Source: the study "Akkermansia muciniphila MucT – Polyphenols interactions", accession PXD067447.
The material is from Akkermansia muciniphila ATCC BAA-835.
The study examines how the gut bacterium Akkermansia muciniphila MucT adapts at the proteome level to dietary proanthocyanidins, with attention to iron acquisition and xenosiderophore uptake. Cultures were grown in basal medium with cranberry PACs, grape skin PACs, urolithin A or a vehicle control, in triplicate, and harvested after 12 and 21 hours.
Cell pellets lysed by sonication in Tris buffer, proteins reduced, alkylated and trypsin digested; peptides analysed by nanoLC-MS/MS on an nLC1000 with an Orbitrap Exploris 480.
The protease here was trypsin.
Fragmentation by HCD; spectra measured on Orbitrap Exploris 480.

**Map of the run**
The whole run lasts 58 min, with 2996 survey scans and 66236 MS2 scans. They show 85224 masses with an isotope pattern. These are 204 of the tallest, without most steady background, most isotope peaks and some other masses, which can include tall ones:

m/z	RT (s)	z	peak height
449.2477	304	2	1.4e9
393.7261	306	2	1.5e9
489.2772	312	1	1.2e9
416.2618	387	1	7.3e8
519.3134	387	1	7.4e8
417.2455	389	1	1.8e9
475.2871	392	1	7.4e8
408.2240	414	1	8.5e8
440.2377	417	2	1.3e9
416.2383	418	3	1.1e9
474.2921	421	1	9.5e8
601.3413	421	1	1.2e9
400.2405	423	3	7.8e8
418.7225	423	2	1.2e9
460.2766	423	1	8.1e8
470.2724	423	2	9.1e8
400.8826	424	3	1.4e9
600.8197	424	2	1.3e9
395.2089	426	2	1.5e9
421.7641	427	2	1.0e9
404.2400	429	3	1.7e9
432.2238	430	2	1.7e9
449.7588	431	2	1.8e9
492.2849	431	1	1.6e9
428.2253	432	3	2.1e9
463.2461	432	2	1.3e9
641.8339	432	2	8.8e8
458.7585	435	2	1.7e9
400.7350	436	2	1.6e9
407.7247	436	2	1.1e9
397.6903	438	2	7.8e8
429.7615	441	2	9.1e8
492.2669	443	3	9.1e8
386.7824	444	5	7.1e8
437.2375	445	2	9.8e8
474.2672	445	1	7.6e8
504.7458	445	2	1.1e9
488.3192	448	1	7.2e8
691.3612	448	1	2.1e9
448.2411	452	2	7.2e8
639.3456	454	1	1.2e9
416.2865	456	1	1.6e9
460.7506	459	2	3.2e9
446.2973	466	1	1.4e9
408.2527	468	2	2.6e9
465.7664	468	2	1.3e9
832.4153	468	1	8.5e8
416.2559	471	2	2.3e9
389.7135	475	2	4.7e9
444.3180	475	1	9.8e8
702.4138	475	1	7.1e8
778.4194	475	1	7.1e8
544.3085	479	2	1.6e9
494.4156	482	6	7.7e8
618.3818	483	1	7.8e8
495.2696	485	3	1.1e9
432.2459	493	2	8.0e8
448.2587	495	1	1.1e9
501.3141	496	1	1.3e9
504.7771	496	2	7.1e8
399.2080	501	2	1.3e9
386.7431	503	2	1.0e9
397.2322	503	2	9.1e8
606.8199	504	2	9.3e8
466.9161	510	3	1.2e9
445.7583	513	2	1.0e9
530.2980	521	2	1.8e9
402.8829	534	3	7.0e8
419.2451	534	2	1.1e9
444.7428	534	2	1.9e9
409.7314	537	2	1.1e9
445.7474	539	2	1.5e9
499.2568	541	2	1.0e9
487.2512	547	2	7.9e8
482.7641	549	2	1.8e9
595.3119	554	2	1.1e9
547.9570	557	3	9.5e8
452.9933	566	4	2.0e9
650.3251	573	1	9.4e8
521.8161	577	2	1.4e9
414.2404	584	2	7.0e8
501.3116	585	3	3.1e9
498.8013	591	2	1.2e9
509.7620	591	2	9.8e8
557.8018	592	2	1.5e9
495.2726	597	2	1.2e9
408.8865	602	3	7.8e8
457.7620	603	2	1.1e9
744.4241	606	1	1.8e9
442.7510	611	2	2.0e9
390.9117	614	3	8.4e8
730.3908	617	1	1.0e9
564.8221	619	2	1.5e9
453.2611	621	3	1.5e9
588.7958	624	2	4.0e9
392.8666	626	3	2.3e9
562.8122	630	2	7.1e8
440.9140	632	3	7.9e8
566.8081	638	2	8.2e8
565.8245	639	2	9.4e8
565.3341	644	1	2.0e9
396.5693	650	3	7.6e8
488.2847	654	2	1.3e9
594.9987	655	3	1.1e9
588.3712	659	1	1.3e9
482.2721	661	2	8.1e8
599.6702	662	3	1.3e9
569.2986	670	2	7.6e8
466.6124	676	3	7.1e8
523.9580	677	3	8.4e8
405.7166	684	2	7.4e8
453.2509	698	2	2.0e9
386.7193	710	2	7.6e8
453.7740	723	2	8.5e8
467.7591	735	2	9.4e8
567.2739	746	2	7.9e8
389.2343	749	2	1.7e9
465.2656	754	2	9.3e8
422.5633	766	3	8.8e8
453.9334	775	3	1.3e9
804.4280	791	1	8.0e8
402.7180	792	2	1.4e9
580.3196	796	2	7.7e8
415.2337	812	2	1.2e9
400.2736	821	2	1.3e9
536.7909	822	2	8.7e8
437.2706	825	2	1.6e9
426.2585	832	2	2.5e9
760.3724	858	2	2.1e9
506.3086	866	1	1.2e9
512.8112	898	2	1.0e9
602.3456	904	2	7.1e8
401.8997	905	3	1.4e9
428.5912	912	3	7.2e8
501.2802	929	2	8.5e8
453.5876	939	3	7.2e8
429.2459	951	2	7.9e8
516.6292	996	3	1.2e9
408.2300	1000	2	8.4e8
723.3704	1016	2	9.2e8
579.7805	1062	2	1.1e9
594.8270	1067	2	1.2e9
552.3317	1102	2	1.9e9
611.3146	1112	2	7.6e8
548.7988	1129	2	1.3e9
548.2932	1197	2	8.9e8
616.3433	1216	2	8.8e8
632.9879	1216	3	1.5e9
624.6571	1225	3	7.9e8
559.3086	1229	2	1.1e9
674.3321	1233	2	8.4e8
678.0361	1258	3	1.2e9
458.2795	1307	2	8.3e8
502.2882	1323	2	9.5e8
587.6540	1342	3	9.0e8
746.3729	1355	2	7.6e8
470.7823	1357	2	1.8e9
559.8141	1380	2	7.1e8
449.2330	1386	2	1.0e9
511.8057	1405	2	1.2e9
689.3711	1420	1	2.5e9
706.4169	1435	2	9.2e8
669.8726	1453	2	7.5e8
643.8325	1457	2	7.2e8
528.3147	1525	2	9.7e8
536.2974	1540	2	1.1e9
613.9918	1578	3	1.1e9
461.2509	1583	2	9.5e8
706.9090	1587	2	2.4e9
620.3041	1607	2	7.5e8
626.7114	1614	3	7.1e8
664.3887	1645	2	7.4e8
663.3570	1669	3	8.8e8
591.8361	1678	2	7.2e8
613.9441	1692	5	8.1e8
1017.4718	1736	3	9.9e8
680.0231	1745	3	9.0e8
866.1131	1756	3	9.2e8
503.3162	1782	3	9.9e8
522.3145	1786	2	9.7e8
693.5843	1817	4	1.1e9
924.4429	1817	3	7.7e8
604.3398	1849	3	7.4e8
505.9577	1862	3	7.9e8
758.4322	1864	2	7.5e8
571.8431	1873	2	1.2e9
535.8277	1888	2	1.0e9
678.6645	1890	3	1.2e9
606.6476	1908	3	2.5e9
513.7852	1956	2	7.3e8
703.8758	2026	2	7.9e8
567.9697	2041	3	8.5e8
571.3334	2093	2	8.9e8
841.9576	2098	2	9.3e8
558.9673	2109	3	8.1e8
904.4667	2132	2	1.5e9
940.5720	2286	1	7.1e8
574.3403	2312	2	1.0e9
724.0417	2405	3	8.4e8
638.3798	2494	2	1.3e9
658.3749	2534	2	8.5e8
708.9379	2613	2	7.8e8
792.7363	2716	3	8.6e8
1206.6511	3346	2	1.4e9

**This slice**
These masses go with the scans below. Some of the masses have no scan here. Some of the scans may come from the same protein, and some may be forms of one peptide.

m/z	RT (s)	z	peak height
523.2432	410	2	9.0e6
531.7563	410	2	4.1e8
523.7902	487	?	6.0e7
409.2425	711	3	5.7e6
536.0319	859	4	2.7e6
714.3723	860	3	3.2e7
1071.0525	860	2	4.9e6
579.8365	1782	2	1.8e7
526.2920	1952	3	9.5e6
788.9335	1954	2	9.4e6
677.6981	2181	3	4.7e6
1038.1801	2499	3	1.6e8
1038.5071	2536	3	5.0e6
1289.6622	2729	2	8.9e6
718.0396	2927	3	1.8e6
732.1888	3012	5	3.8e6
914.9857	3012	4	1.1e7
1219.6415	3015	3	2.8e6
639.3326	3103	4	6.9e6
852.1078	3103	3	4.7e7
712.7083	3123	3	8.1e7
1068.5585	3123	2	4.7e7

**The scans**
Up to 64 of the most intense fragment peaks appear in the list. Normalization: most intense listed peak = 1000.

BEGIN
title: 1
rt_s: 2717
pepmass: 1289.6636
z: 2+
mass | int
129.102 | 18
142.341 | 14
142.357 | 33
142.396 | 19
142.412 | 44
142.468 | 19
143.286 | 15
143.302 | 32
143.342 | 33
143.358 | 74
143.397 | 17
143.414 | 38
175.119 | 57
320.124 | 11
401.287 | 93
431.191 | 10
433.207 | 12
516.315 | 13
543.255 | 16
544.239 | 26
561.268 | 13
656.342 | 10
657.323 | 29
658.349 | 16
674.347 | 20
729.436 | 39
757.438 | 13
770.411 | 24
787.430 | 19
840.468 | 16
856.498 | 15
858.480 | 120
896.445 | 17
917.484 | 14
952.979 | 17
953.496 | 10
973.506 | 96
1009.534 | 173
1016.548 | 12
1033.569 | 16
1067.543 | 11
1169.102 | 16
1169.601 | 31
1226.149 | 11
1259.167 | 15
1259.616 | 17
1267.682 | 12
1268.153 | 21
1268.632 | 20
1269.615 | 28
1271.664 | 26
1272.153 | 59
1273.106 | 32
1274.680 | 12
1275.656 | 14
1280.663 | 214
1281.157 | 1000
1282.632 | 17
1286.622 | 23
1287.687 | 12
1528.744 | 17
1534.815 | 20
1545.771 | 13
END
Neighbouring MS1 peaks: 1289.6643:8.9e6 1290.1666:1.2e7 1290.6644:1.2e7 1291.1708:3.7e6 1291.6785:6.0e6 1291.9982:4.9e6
Plausible peptides:
- QIGFDIIFVTSAPTDDEGRDLLR (confidence 99%)
Source protein: Large ribosomal subunit protein uL5 (rplE, B2UQM3)
Peak labels:
* 1281.157 = parent-NH3 2+
* 1280.663 = parent-H2O 2+
* 1009.534 = y18 2+
* 858.480 = y7
* 973.506 = y8
* 401.287 = y3
* 175.119 = y1
* 729.436 = y6
* 1169.601 = y21 2+ iso1
* 657.323 = b6-NH3
* 1269.615 = y11-NH3
* 544.239 = b5-NH3
* 770.411 = b7-NH3
* 1286.622 = y11
* 1268.632 = y11-H2O
* 674.347 = b6
* 787.430 = b7
* 1528.744 = y14-NH3
* 952.979 = y17 2+
* 896.445 = y16 2+
* 1033.569 = b9
* 840.468 = y7-H2O
* 543.255 = b5-H2O
* 1169.102 = y21 2+
* 917.484 = b8-NH3
* 1275.656 = b12-NH3
* 516.315 = y4
* 561.268 = b5
* 1545.771 = y14
* 433.207 = int. IGFD
* 1274.680 = b12-H2O
* 1016.548 = b9-NH3
* 320.124 = int. GFD
* 656.342 = b6-H2O

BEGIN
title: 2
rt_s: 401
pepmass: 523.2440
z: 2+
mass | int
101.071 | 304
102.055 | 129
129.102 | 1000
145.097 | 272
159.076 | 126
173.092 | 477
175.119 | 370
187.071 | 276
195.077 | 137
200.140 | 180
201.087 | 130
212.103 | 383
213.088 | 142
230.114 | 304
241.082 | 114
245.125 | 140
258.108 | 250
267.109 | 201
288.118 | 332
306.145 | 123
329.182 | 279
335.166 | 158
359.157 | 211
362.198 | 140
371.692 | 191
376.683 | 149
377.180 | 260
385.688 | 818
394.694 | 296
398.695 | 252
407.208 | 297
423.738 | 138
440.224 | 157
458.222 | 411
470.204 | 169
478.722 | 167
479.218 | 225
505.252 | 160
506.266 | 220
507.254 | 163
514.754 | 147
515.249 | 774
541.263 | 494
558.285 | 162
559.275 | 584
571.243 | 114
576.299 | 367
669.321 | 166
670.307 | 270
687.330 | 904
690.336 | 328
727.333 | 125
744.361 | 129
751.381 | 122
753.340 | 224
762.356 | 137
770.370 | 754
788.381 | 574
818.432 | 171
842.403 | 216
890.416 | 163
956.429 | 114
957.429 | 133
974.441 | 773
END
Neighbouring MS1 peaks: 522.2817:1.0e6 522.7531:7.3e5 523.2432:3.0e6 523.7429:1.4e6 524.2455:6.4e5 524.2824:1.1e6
Plausible peptides:
- KAEETQTAN[Ammonia-loss]A (confidence 65%)
Source protein: Large ribosomal subunit protein uL5 (rplE, B2UQM3), if the peptide is right
Peak labels:
* 687.330 = b6
* 385.688 = b7-H2O 2+
* 770.370 = b7-H2O
* 559.275 = b5
* 788.381 = b7
* 541.263 = b5-H2O
* 173.092 = int. TA
* 458.222 = b4
* 212.103 = int. TQ-H2O
* 230.114 = int. TQ
* 101.071 = immonium Q
* 394.694 = b7 2+
* 329.182 = b3
* 187.071 = y2
* 145.097 = int. TA-CO
* 670.307 = b6-NH3
* 258.108 = y3
* 842.403 = b8-NH3
* 359.157 = y4
* 200.140 = b2
* 470.204 = b9-NH3 2+
* 478.722 = b9 2+
* 669.321 = b6-H2O
* 335.166 = b6-H2O 2+
* 957.429 = b9 iso1
* 201.087 = int. AE
* 102.055 = immonium E
* 241.082 = y3-NH3
* 571.243 = y6-NH3
* 956.429 = b9

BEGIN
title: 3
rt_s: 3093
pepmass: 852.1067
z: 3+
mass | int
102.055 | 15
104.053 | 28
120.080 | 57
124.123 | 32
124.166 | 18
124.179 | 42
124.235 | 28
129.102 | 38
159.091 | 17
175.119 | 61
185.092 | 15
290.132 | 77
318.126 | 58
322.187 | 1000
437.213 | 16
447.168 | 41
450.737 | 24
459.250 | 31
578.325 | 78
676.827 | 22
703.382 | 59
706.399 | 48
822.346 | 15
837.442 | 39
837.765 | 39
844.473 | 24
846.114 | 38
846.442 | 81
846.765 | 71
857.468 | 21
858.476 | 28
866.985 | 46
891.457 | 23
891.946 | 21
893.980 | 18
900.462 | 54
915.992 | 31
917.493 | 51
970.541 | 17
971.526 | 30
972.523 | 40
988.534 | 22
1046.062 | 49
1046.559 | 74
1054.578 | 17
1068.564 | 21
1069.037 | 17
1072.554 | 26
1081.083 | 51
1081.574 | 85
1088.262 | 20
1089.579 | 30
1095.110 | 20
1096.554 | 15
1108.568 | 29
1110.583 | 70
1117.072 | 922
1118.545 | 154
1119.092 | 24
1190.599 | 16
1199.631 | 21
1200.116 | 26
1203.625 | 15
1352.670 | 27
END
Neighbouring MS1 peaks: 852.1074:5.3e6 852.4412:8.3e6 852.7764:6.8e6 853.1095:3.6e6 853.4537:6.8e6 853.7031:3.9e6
Plausible peptides:
- MWEFLDRFINITAPNIRDFR (confidence 99%)
Source protein: Large ribosomal subunit protein uL5 (rplE, B2UQM3)
Peak labels:
* 322.187 = y2
* 1117.072 = b18 2+
* 846.442 = parent-NH3 3+
* 290.132 = a2
* 1046.559 = y17-NH3 2+ iso1
* 1110.583 = y18-NH3 2+
* 175.119 = y1
* 703.382 = y17 3+
* 318.126 = b2
* 120.080 = immonium F
* 900.462 = y7-NH3
* 917.493 = y7
* 1046.062 = y17-NH3 2+
* 706.399 = y5
* 866.985 = y14 2+
* 447.168 = b3
* 972.523 = y16-NH3 2+
* 846.114 = parent-H2O 3+
* 915.992 = y15-NH3 2+
* 459.250 = y7 2+
* 1089.579 = y9
* 858.476 = y14-NH3 2+
* 104.053 = immonium M
* 1072.554 = y9-NH3
* 1119.092 = y18 2+
* 450.737 = y7-NH3 2+
* 988.534 = y8
* 676.827 = b10 2+
* 1054.578 = y17 2+
* 159.091 = immonium W
* 437.213 = y3
* 1190.599 = b19 2+
* 102.055 = immonium E
* 1203.625 = y19-NH3 2+
* 822.346 = b6

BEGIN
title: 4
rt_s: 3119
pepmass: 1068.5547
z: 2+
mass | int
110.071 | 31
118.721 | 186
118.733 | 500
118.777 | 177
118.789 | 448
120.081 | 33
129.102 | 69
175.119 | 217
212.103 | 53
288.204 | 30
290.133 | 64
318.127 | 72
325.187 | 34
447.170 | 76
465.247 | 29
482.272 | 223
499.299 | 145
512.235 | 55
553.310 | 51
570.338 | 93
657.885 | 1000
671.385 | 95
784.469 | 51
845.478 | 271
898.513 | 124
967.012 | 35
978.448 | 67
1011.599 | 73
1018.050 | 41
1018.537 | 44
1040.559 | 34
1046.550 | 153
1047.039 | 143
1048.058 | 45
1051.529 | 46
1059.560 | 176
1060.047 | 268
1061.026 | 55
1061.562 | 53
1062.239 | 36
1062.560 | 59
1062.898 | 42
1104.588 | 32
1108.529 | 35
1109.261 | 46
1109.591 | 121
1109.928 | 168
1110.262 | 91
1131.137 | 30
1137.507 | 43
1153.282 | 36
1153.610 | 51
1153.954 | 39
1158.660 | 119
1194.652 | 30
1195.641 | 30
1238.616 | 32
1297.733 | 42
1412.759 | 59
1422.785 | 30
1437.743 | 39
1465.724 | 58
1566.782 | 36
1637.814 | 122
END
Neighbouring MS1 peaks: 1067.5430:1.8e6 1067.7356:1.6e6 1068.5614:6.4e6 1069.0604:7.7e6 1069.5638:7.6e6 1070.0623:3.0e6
Compared with scan 3, the neutral mass is about 418.20 Da lighter. The peaks in common include scan 3's b2, b3 and y1. Moved by the same mass, divided by the ion's charge: scan 3's y5 to 288.204 (y2 here), y7 to 499.299 (y4 here), y8 to 570.338 (y5 here), y9 to 671.385 (y6 here), y14 2+ to 657.885 (y11 2+ here).
Plausible peptides:
- MWEFLDRFINITAPNIR (confidence 99%)
Source protein: Large ribosomal subunit protein uL5 (rplE, B2UQM3)
Peak labels:
* 657.885 = y11 2+
* 845.478 = y14 2+
* 1060.047 = parent-NH3 2+
* 482.272 = y4-NH3
* 175.119 = y1
* 1059.560 = parent-H2O 2+
* 499.299 = y4
* 898.513 = y8
* 1637.814 = b13
* 1158.660 = y10
* 671.385 = y6
* 570.338 = y5
* 447.170 = b3
* 1011.599 = y9
* 318.127 = b2
* 978.448 = b7
* 290.133 = a2
* 1412.759 = y12-NH3
* 1465.724 = b11
* 212.103 = int. PN
* 784.469 = y7
* 553.310 = y5-NH3
* 1297.733 = y11-NH3
* 1437.743 = a11
* 1566.782 = b12
* 325.187 = int. PNI
* 120.081 = immonium F
* 1238.616 = b9
* 288.204 = y2

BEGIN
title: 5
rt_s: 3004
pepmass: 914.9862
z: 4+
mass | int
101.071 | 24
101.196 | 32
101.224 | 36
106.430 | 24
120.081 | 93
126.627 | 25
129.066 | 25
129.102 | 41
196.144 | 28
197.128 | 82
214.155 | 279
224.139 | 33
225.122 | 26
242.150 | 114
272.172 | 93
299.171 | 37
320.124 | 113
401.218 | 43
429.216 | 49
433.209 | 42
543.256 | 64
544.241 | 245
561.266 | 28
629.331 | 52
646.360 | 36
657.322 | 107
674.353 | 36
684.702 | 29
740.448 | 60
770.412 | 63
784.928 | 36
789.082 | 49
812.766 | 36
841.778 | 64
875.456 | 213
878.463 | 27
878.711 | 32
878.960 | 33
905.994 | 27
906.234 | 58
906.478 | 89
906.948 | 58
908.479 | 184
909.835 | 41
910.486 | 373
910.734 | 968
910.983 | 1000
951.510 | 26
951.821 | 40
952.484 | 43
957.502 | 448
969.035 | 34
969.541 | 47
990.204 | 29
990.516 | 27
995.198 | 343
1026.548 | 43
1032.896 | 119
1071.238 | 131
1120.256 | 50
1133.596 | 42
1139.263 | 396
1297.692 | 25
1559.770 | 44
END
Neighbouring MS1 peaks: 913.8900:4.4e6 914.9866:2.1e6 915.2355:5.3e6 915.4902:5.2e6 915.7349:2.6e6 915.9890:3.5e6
Plausible peptides:
- QIGFDIIFVTSAPTDDEGRDLLRALGVPMREPK (confidence 90%)
Source protein: Large ribosomal subunit protein uL5 (rplE, B2UQM3)
Peak labels:
* 910.983 = parent-NH3 4+ iso1
* 910.734 = parent-NH3 4+
* 957.502 = y26 3+
* 1139.263 = y31 3+
* 910.486 = parent-H2O 4+
* 995.198 = y27 3+
* 214.155 = a2
* 544.241 = b5-NH3
* 875.456 = y24 3+
* 908.479 = y25 3+
* 1071.238 = y29 3+
* 1032.896 = y28 3+
* 242.150 = b2
* 320.124 = int. GFD
* 657.322 = b6-NH3
* 120.081 = immonium F
* 197.128 = int. VP
* 543.256 = b5-H2O
* 841.778 = y23 3+
* 770.412 = b7-NH3
* 740.448 = y13 2+
* 1120.256 = y30 3+
* 429.216 = b4-NH3
* 789.082 = y21 3+
* 969.541 = y17 2+ iso1
* 1026.548 = y18 2+
* 433.209 = int. IGFD
* 129.102 = y1-H2O
* 299.171 = b3
* 674.353 = b6
* 646.360 = y17 3+
* 812.766 = y22 3+
* 969.035 = y17 2+
* 224.139 = b2-H2O
* 684.702 = y18 3+
* 561.266 = b5
* 225.122 = b2-NH3
* 101.071 = a1

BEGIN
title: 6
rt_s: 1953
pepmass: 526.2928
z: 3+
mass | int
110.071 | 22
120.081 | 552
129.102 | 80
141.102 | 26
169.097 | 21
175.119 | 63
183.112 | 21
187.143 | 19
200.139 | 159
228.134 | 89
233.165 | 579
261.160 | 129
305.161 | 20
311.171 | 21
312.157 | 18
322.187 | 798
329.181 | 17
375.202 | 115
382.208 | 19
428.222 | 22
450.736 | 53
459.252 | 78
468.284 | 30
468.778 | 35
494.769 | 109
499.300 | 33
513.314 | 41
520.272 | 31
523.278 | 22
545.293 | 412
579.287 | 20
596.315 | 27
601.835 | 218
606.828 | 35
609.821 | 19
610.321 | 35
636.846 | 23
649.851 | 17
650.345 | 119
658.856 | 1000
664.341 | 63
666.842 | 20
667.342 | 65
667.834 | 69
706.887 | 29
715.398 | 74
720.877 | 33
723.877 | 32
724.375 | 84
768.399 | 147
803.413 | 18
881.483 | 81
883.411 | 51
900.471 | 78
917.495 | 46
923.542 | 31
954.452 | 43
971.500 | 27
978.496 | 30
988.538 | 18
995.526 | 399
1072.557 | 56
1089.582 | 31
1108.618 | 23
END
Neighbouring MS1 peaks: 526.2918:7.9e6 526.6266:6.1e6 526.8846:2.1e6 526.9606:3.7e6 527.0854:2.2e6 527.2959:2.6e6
Relative to scan 3, the neutral mass is about 977.44 Da lighter. Recurring here: scan 3's y1, y2, y7, y7 2+, y8 and y9.
Plausible peptides:
- FINITAPNIRDFR (confidence 99%)
Source protein: Large ribosomal subunit protein uL5 (rplE, B2UQM3)
Peak labels:
* 658.856 = y11 2+
* 322.187 = y2
* 233.165 = a2
* 120.081 = immonium F
* 545.293 = y9 2+
* 601.835 = y10 2+
* 200.139 = int. IN-CO
* 261.160 = b2
* 650.345 = y11-NH3 2+
* 375.202 = b3
* 494.769 = y8 2+
* 228.134 = int. IN
* 900.471 = y7-NH3
* 459.252 = y7 2+
* 715.398 = y12 2+
* 175.119 = y1
* 1072.557 = y9-NH3
* 450.736 = y7-NH3 2+
* 917.495 = y7
* 1089.582 = y9
* 706.887 = y12-NH3 2+
* 596.315 = int. PNIRD
* 971.500 = y8-NH3
* 141.102 = int. AP-CO
* 169.097 = int. AP
* 311.171 = int. NIT-H2O
* 305.161 = y2-NH3
* 988.538 = y8
* 803.413 = y6-NH3
* 649.851 = y11-H2O 2+
* 329.181 = int. NIT

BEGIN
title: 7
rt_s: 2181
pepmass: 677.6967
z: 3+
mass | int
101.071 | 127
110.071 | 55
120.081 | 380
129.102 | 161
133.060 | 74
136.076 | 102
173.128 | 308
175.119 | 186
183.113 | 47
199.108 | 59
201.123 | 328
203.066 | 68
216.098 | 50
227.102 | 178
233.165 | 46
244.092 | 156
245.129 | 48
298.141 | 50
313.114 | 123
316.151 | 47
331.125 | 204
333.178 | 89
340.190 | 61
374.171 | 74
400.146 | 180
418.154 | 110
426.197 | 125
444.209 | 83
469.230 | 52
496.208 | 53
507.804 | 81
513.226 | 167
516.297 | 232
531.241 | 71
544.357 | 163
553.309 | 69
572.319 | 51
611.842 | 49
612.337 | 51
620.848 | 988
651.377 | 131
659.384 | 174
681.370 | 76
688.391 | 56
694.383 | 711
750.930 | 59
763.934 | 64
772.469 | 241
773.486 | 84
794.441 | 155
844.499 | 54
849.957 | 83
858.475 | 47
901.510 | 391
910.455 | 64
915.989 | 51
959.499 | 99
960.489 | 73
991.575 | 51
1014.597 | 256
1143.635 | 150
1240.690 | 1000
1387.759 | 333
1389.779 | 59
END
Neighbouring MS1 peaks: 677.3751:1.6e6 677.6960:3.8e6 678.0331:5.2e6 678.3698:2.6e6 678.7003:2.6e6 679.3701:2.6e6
Plausible peptides:
- ISDQSIFPEIELDQIKR (confidence 99%)
Source protein: Large ribosomal subunit protein uL5 (rplE, B2UQM3)
Peak labels:
* 1240.690 = y10
* 620.848 = y10 2+
* 694.383 = y11 2+
* 901.510 = y7
* 120.081 = immonium F
* 1387.759 = y11
* 201.123 = b2
* 173.128 = a2
* 1014.597 = y8
* 772.469 = y6
* 331.125 = int. SDQ
* 175.119 = y1
* 227.102 = int. PE
* 659.384 = y5
* 513.226 = b5-H2O
* 544.357 = y4
* 244.092 = int. DQ
* 794.441 = y13 2+
* 1143.635 = y9
* 101.071 = immonium Q
* 426.197 = b4-H2O
* 313.114 = int. SDQ-H2O
* 418.154 = int. SDQS
* 959.499 = y16 2+
* 849.957 = y14-NH3 2+
* 444.209 = b4
* 507.804 = y8 2+
* 374.171 = int. FPE
* 531.241 = b5
* 203.066 = int. SD
* 199.108 = int. PE-CO
* 750.930 = y12 2+
* 469.230 = int. PEIE
* 612.337 = y10-NH3 2+
* 572.319 = y9 2+
* 915.989 = y15 2+
* 298.141 = b3-H2O
* 216.098 = int. QS
* 611.842 = y10-H2O 2+
* 245.129 = int. FP
* 316.151 = b3
* 858.475 = y14 2+
* 183.113 = b2-H2O

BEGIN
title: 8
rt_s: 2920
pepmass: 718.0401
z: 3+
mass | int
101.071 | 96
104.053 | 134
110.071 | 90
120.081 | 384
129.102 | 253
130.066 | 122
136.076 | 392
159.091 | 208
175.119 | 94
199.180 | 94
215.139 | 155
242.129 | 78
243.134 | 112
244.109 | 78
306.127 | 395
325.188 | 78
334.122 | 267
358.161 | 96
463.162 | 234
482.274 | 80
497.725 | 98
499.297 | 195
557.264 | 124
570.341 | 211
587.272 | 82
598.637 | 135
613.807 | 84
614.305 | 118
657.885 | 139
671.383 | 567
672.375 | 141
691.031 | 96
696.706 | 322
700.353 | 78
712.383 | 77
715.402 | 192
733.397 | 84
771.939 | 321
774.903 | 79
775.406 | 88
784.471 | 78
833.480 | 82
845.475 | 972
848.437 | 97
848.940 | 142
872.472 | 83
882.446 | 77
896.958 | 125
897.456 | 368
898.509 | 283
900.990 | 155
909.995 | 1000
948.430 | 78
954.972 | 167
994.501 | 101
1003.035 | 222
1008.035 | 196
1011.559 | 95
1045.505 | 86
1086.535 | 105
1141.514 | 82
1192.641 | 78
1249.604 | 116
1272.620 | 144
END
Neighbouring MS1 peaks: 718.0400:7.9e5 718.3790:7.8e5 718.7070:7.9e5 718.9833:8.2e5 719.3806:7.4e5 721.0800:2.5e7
Compared with scan 4, the neutral mass is about 16.00 Da heavier. Recurring here: scan 4's y1, y4, y5, y6, y7, y8, y11 2+ and y14 2+. Moved by the same mass: scan 4's b2 to 334.122, b3 to 463.162.
Plausible peptides:
- M[Oxidation]WEFLDRFINITAPNIR (confidence 99%)
Source protein: Large ribosomal subunit protein uL5 (rplE, B2UQM3)
Peak labels:
* 909.995 = y15 2+
* 845.475 = y14 2+
* 671.383 = y6
* 306.127 = a2
* 120.081 = immonium F
* 696.706 = parent-CH4SO 3+
* 771.939 = y13 2+
* 898.509 = y8
* 334.122 = b2
* 463.162 = b3
* 1003.035 = y16 2+
* 570.341 = y5
* 159.091 = immonium W
* 499.297 = y4
* 715.402 = y12 2+
* 900.990 = y15-H2O 2+
* 215.139 = int. IT
* 657.885 = y11 2+
* 104.053 = immonium M
* 497.725 = b7 2+
* 175.119 = y1
* 1141.514 = b8
* 482.274 = y4-NH3
* 325.188 = int. PNI
* 784.471 = y7

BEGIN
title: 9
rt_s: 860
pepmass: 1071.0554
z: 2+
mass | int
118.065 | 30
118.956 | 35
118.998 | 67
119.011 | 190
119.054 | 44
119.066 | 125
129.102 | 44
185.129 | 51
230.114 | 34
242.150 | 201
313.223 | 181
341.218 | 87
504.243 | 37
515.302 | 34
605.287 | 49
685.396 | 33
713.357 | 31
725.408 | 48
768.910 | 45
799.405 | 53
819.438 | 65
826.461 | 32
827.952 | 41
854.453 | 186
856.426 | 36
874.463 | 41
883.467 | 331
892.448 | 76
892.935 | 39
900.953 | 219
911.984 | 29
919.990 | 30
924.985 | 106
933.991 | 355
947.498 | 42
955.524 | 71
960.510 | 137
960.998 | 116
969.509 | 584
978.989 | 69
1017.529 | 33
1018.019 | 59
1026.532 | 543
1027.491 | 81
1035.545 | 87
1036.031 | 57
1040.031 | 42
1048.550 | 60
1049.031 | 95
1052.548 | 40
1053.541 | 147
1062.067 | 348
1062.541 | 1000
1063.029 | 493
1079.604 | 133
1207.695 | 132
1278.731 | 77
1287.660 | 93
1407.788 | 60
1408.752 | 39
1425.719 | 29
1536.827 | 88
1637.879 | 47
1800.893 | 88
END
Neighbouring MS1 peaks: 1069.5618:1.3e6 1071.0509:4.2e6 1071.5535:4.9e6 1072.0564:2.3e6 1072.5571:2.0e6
Plausible peptides:
- ALGVPMREPKKAEETQTANA (confidence 99%)
Source protein: Large ribosomal subunit protein uL5 (rplE, B2UQM3)
Peak labels:
* 1062.541 = parent-NH3 2+
* 969.509 = b18 2+
* 1026.532 = b19 2+
* 933.991 = b17 2+
* 1062.067 = parent-H2O 2+
* 883.467 = b16 2+
* 900.953 = y16 2+
* 242.150 = b3
* 854.453 = b8
* 313.223 = a4
* 960.510 = b18-H2O 2+
* 1079.604 = b10
* 1207.695 = b11
* 960.998 = b18-NH3 2+
* 924.985 = b17-H2O 2+
* 1287.660 = y12
* 1536.827 = b14
* 1800.893 = y16
* 1035.545 = y19 2+
* 341.218 = b4
* 1278.731 = b12
* 892.448 = y16-NH3 2+
* 978.989 = y18 2+
* 819.438 = b15 2+
* 1407.788 = b13
* 1018.019 = b19-NH3 2+
* 185.129 = b2
* 605.287 = y6
* 725.408 = b7
* 1637.879 = b15
* 768.910 = b14 2+
* 874.463 = b16-H2O 2+
* 504.243 = y5
* 230.114 = int. TQ
* 1017.529 = b19-H2O 2+
* 826.461 = a8

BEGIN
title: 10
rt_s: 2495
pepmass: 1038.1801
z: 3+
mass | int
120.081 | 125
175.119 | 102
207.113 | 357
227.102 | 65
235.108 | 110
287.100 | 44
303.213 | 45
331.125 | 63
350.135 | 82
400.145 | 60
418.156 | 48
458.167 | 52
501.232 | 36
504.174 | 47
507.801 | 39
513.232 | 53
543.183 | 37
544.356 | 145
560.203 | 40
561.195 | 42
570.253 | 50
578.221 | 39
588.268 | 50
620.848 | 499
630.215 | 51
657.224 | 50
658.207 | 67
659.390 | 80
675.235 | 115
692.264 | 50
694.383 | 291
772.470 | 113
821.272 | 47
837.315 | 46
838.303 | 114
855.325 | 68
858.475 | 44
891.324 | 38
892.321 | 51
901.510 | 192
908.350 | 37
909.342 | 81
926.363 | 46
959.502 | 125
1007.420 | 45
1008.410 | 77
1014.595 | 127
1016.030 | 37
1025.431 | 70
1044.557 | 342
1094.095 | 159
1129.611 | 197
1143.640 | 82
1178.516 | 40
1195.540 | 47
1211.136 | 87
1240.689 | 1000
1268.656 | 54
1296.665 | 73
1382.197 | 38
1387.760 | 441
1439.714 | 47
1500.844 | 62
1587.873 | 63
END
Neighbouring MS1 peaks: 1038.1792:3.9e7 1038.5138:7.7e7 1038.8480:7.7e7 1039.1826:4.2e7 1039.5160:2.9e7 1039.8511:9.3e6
Compared with scan 7, this peptide measures about 1081.45 Da heavier. Shared peaks include that scan's y8 2+, y9, y10, y10 2+, y11, y11 2+, y14 2+ and y16 2+.
Plausible peptides:
- SFDGNGNYAVGISDQSIFPEIELDQIKR (confidence 99%)
Source protein: Large ribosomal subunit protein uL5 (rplE, B2UQM3)
Peak labels:
* 1240.689 = y10
* 620.848 = y10 2+
* 1387.760 = y11
* 207.113 = a2
* 1044.557 = y18 2+
* 694.383 = y11 2+
* 1129.611 = y20 2+
* 901.510 = y7
* 1094.095 = y19 2+
* 544.356 = y4
* 1014.595 = y8
* 959.502 = y16 2+
* 120.081 = immonium F
* 675.235 = b7-NH3
* 838.303 = b8-NH3
* 772.470 = y6
* 235.108 = b2
* 175.119 = y1
* 1211.136 = y21 2+
* 1143.640 = y9
* 350.135 = b3
* 909.342 = b9-NH3
* 659.390 = y5
* 1008.410 = b10-NH3
* 1296.665 = y23 2+
* 1025.431 = b10
* 855.325 = b8
* 227.102 = int. PE
* 331.125 = int. SDQ
* 1587.873 = y13
* 1500.844 = y12
* 692.264 = b7
* 418.156 = int. SDQS
* 1195.540 = b12
* 1439.714 = y26 2+
* 504.174 = b5-NH3
* 837.315 = b8-H2O
* 926.363 = b9
* 1007.420 = b10-H2O
* 303.213 = y2
* 858.475 = y14 2+
* 287.100 = int. DGN
* 561.195 = b6-NH3
* 1178.516 = b12-NH3
* 507.801 = y8 2+
* 578.221 = b6
* 1382.197 = y25 2+
* 908.350 = b9-H2O

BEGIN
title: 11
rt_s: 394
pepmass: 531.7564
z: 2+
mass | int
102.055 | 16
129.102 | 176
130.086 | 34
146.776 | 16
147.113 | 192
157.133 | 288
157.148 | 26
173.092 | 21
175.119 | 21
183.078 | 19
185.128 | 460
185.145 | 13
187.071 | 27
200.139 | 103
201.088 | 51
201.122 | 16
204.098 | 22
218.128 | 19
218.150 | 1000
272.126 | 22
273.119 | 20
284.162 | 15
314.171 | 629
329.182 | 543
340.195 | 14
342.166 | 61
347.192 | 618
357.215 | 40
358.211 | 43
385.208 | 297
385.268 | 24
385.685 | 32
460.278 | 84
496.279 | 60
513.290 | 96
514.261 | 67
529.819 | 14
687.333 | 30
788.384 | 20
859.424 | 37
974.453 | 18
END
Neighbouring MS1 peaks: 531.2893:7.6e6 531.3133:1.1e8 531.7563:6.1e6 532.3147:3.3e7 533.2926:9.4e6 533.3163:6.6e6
Plausible peptides: no peptide assigned

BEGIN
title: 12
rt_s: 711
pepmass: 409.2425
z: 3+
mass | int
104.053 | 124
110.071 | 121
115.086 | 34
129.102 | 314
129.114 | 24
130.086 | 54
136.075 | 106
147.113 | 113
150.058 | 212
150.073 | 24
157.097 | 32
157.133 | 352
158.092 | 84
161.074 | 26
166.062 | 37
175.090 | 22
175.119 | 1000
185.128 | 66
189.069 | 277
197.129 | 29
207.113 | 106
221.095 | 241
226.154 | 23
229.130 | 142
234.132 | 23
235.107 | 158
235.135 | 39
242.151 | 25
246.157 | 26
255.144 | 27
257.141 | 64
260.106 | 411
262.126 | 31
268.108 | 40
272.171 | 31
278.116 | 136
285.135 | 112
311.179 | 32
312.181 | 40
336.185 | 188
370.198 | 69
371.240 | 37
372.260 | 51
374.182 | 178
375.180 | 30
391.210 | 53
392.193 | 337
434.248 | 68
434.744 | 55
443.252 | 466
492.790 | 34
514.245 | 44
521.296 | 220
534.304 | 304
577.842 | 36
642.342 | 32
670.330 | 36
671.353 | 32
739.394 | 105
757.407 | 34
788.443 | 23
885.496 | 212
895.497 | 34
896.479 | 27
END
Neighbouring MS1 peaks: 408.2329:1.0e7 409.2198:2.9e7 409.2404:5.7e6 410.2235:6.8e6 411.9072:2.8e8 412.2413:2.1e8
Compared with scan 9, this peptide measures about 915.39 Da lighter. The peaks in common include that scan's b2 and b3. Moved by the same mass, divided by the ion's charge: scan 9's y12 to 372.260 (y3 here), y16 to 885.496 (y7 here), y16 2+ to 443.252 (y7 2+ here), y18 2+ to 521.296 (y9 2+ here), y19 2+ to 577.842 (y10 2+ here).
Plausible peptides:
- ALGVPMREPKK (confidence 99%)
Source protein: Large ribosomal subunit protein uL5 (rplE, B2UQM3)
Peak labels:
* 443.252 = y7 2+
* 157.133 = a2
* 129.102 = y1-H2O
* 521.296 = y9 2+
* 885.496 = y7
* 104.053 = immonium M
* 147.113 = y1
* 739.394 = int. PMREPK
* 434.248 = y7-H2O 2+
* 185.128 = b2
* 130.086 = y1-NH3
* 372.260 = y3
* 514.245 = int. PMRE
* 577.842 = y10 2+
* 492.790 = y8 2+
* 242.151 = b3
* 129.114 = immonium R
* 788.443 = y6

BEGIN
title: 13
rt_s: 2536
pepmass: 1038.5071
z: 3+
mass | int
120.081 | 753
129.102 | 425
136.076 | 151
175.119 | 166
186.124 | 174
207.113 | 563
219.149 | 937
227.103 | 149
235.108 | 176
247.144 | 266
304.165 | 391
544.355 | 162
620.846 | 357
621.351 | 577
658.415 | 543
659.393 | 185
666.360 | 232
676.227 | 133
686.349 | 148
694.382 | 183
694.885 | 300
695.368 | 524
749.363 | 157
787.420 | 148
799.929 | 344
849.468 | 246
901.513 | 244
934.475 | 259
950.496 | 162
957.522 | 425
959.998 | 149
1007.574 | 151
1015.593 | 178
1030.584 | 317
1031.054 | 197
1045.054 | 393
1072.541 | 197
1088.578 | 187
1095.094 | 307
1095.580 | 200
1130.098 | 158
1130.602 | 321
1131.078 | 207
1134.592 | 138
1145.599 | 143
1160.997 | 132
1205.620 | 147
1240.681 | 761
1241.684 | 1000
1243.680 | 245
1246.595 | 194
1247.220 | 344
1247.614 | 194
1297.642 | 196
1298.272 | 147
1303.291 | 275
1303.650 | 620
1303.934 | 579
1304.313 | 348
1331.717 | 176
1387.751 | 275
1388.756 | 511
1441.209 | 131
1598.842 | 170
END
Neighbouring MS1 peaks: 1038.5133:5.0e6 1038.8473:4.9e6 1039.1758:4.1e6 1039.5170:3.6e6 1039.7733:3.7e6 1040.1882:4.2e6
Compared with scan 10, the neutral mass is about 0.98 Da heavier. Shared peaks include scan 10's y1, y4, y5, y7, y10, y10 2+, y11 and y11 2+. Moved by the same mass, divided by the ion's charge: scan 10's y16 2+ to 959.998, y18 2+ to 1045.054, y20 2+ to 1130.098.
Plausible peptides:
- SFDGNGNYAVGISDQ[Deamidated]SIFPEIELDQIKR (confidence 80%)
Source protein: Large ribosomal subunit protein uL5 (rplE, B2UQM3), if the peptide is right
Peak labels:
* 1241.684 = y10 iso1
* 1240.681 = y10
* 120.081 = immonium F
* 207.113 = a2
* 1045.054 = y18 2+
* 620.846 = y10 2+
* 1130.602 = y20 2+ iso1
* 694.885 = y11 2+ iso1
* 1387.751 = y11
* 901.513 = y7
* 659.393 = y5
* 694.382 = y11 2+
* 235.108 = b2
* 175.119 = y1
* 544.355 = y4
* 1130.098 = y20 2+
* 136.076 = immonium Y
* 959.998 = y16 2+

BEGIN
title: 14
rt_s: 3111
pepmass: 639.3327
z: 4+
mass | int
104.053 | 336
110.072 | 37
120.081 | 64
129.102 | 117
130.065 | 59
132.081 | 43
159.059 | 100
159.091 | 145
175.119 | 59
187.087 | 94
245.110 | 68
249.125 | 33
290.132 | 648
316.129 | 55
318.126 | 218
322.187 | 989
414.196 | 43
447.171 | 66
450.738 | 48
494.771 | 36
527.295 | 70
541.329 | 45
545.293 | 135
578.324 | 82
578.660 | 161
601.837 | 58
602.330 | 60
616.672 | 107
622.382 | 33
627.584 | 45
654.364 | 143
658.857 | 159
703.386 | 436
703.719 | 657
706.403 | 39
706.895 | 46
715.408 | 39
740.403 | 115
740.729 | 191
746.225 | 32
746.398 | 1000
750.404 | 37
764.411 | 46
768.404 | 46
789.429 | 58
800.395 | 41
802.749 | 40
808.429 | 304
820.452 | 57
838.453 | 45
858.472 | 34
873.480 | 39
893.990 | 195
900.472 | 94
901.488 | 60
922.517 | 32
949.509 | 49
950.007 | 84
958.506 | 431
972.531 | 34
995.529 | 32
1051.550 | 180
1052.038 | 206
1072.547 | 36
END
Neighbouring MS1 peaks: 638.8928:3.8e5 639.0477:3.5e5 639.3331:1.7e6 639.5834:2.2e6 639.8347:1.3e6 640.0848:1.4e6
The same neutral mass as scan 3, at another charge and at about the same time. Shared peaks include that scan's b2, b3, y1, y2, y5 and y17 3+.
Plausible peptides:
- MWEFLDRFINITAPNIRDFR (confidence 99%)
Source protein: Large ribosomal subunit protein uL5 (rplE, B2UQM3)
Peak labels:
* 746.398 = y18 3+
* 322.187 = y2
* 703.719 = y17 3+ iso1
* 290.132 = a2
* 703.386 = y17 3+
* 104.053 = immonium M
* 808.429 = y19 3+
* 318.126 = b2
* 578.660 = y14 3+ iso1
* 658.857 = y11 2+
* 159.091 = immonium W
* 654.364 = y16 3+
* 545.293 = y9 2+
* 616.672 = y15 3+
* 900.472 = y7-NH3
* 578.324 = y14 3+
* 447.171 = b3
* 120.081 = immonium F
* 175.119 = y1
* 601.837 = y10 2+
* 820.452 = y6
* 316.129 = int. WE
* 450.738 = y7-NH3 2+
* 706.895 = y12-NH3 2+
* 706.403 = y5
* 715.408 = y12 2+
* 1072.547 = y9-NH3
* 494.771 = y8 2+
* 972.531 = y16-NH3 2+
* 858.472 = y14-NH3 2+

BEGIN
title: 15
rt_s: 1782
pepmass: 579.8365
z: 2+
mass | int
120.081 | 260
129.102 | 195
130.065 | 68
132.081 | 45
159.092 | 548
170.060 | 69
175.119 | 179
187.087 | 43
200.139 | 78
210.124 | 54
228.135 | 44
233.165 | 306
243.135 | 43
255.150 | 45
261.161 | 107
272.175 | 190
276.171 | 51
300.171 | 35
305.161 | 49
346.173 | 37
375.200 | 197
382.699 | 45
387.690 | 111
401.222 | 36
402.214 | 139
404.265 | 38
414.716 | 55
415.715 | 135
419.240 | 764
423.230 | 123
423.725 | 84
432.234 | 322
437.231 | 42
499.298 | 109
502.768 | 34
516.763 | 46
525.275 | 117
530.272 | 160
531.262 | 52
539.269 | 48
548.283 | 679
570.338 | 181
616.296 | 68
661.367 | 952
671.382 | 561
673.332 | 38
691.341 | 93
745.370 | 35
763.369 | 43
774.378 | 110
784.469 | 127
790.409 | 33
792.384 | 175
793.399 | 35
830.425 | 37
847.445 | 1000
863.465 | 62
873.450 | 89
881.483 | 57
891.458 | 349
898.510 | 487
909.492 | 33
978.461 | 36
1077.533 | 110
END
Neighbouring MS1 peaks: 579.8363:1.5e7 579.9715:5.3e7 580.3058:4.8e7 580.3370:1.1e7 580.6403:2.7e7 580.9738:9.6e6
Relative to scan 6, the neutral mass is about 418.20 Da lighter. The peaks in common include scan 6's b2, b3 and y1. Moved by the same mass: scan 6's y7 to 499.298 (y4 here), y8 to 570.338 (y5 here), y9 to 671.382 (y6 here).
Plausible peptides:
- FINITAPNIR (confidence 99%)
Source protein: Large ribosomal subunit protein uL5 (rplE, B2UQM3)
Peak labels:
* 671.382 = y6
* 898.510 = y8
* 233.165 = a2
* 120.081 = immonium F
* 375.200 = b3
* 570.338 = y5
* 175.119 = y1
* 784.469 = y7
* 499.298 = y4
* 261.161 = b2
* 881.483 = y8-NH3
Further peaks fit a co-eluting peptide: KFKDGDTVWIEPFR (3+), giving b2 276.171, b3 404.265, y3 419.240, y4 548.283, y5 661.367, b6 691.341, b7 792.384, y6 847.445, b8 891.458, b9 1077.533

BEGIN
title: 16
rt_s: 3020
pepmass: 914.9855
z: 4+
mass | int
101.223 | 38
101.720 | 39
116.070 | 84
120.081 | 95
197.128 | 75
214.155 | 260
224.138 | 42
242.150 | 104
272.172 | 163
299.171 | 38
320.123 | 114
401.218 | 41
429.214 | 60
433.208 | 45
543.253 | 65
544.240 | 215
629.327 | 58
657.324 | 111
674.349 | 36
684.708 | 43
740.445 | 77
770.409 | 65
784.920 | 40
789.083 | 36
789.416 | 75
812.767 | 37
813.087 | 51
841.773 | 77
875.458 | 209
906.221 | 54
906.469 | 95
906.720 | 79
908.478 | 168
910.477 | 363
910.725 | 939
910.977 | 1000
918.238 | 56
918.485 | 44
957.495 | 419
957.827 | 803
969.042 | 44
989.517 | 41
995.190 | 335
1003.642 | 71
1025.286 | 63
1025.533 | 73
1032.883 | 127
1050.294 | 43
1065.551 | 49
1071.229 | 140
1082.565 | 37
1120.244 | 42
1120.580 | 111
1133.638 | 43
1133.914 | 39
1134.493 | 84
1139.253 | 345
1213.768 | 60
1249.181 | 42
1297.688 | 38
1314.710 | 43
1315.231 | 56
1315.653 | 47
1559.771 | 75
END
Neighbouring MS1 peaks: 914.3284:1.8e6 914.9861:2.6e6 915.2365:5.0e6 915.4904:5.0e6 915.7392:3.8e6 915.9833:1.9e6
The same precursor as scan 5 and at about the same time. Shared peaks include that scan's y24 3+, y25 3+, y26 3+, y27 3+, y28 3+, y29 3+, y30 3+ and y31 3+.
Plausible peptides:
- QIGFDIIFVTSAPTDDEGRDLLRALGVPMREPK (confidence 90%)
Source protein: Large ribosomal subunit protein uL5 (rplE, B2UQM3)
Peak labels:
* 910.977 = parent-NH3 4+ iso1
* 910.725 = parent-NH3 4+
* 957.827 = y26 3+ iso1
* 957.495 = y26 3+
* 910.477 = parent-H2O 4+
* 1139.253 = y31 3+
* 995.190 = y27 3+
* 214.155 = a2
* 544.240 = b5-NH3
* 875.458 = y24 3+
* 908.478 = y25 3+
* 1071.229 = y29 3+
* 1032.883 = y28 3+
* 320.123 = int. GFD
* 1120.580 = y30 3+ iso1
* 657.324 = b6-NH3
* 242.150 = b2
* 120.081 = immonium F
* 740.445 = y13 2+
* 841.773 = y23 3+
* 789.416 = y21 3+ iso1
* 197.128 = int. VP
* 770.409 = b7-NH3
* 543.253 = b5-H2O
* 429.214 = b4-NH3
* 433.208 = int. IGFD
* 969.042 = y17 2+
* 684.708 = y18 3+
* 224.138 = b2-H2O
* 1120.244 = y30 3+
* 299.171 = b3
* 812.767 = y22 3+
* 789.083 = y21 3+
* 674.349 = b6

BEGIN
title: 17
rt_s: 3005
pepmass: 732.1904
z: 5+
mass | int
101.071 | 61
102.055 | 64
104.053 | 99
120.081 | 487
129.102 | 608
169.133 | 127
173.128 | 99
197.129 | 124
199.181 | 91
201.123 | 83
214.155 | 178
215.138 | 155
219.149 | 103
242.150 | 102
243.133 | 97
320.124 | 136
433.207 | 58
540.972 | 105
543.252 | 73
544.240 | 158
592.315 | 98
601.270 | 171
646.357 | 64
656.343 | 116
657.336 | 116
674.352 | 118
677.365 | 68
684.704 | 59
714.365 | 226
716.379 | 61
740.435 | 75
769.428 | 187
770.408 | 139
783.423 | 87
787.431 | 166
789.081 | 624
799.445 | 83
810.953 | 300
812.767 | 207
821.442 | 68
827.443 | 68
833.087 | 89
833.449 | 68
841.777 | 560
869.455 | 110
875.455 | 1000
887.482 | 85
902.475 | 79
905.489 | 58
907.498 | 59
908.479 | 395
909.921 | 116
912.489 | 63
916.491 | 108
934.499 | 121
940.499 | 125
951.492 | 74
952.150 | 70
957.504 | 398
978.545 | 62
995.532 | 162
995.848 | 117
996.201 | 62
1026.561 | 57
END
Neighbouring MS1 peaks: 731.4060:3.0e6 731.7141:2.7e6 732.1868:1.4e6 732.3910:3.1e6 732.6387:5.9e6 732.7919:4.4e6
Same neutral mass as scan 5, at another charge and at about the same time. The peaks in common include scan 5's y17 3+, y18 3+, y21 3+, y22 3+, y23 3+, y24 3+, y25 3+ and y26 3+.
Plausible peptides:
- QIGFDIIFVTSAPTDDEGRDLLRALGVPMREPK (confidence 90%)
Source protein: Large ribosomal subunit protein uL5 (rplE, B2UQM3)
Peak labels:
* 875.455 = y24 3+
* 789.081 = y21 3+
* 129.102 = y1-H2O
* 841.777 = y23 3+
* 120.081 = immonium F
* 957.504 = y26 3+
* 908.479 = y25 3+
* 812.767 = y22 3+
* 769.428 = b7-H2O
* 214.155 = a2
* 787.431 = b7
* 544.240 = b5-NH3
* 770.408 = b7-NH3
* 320.124 = int. GFD
* 169.133 = int. VP-CO
* 197.129 = int. VP
* 934.499 = b8
* 674.352 = b6
* 656.343 = b6-H2O
* 657.336 = b6-NH3
* 916.491 = b8-H2O
* 242.150 = b2
* 173.128 = int. VT-CO
* 104.053 = immonium M
* 201.123 = int. VT
* 740.435 = y13 2+
* 543.252 = b5-H2O
* 646.357 = y17 3+
* 102.055 = immonium E
* 101.071 = a1
* 684.704 = y18 3+
* 433.207 = int. IGFD
* 1026.561 = y9

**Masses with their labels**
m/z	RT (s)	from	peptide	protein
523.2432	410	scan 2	KAEETQTAN[Ammonia-loss]A (uncertain)	rplE, if the peptide is right
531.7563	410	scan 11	unknown	-
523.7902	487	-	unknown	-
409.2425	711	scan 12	ALGVPMREPKK	rplE
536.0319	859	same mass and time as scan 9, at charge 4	ALGVPMREPKKAEETQTANA	rplE
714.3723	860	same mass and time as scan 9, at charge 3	ALGVPMREPKKAEETQTANA	rplE
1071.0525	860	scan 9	ALGVPMREPKKAEETQTANA	rplE
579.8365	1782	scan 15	FINITAPNIR	rplE
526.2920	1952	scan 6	FINITAPNIRDFR	rplE
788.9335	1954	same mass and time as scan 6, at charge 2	FINITAPNIRDFR	rplE
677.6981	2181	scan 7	ISDQSIFPEIELDQIKR	rplE
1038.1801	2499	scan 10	SFDGNGNYAVGISDQSIFPEIELDQIKR	rplE
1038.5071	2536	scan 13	SFDGNGNYAVGISDQ[Deamidated]SIFPEIELDQIKR (uncertain)	rplE, if the peptide is right
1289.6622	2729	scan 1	QIGFDIIFVTSAPTDDEGRDLLR	rplE
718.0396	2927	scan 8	M[Oxidation]WEFLDRFINITAPNIR	rplE
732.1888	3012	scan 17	QIGFDIIFVTSAPTDDEGRDLLRALGVPMREPK	rplE
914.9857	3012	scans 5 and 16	QIGFDIIFVTSAPTDDEGRDLLRALGVPMREPK	rplE
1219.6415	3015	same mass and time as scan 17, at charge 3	QIGFDIIFVTSAPTDDEGRDLLRALGVPMREPK	rplE
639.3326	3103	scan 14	MWEFLDRFINITAPNIRDFR	rplE
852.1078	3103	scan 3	MWEFLDRFINITAPNIRDFR	rplE
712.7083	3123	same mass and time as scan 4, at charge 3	MWEFLDRFINITAPNIR	rplE
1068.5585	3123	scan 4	MWEFLDRFINITAPNIR	rplE

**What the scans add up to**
- Scans 1, 3, 4, 5, 6, 7, 8, 9, 10, 12, 14, 15, 16 and 17: 10 peptides of Large ribosomal subunit protein uL5 (rplE, B2UQM3). These scans cover residues 98-117 and 123-193 of its 193 residues. Scans 2 and 13 may belong here too.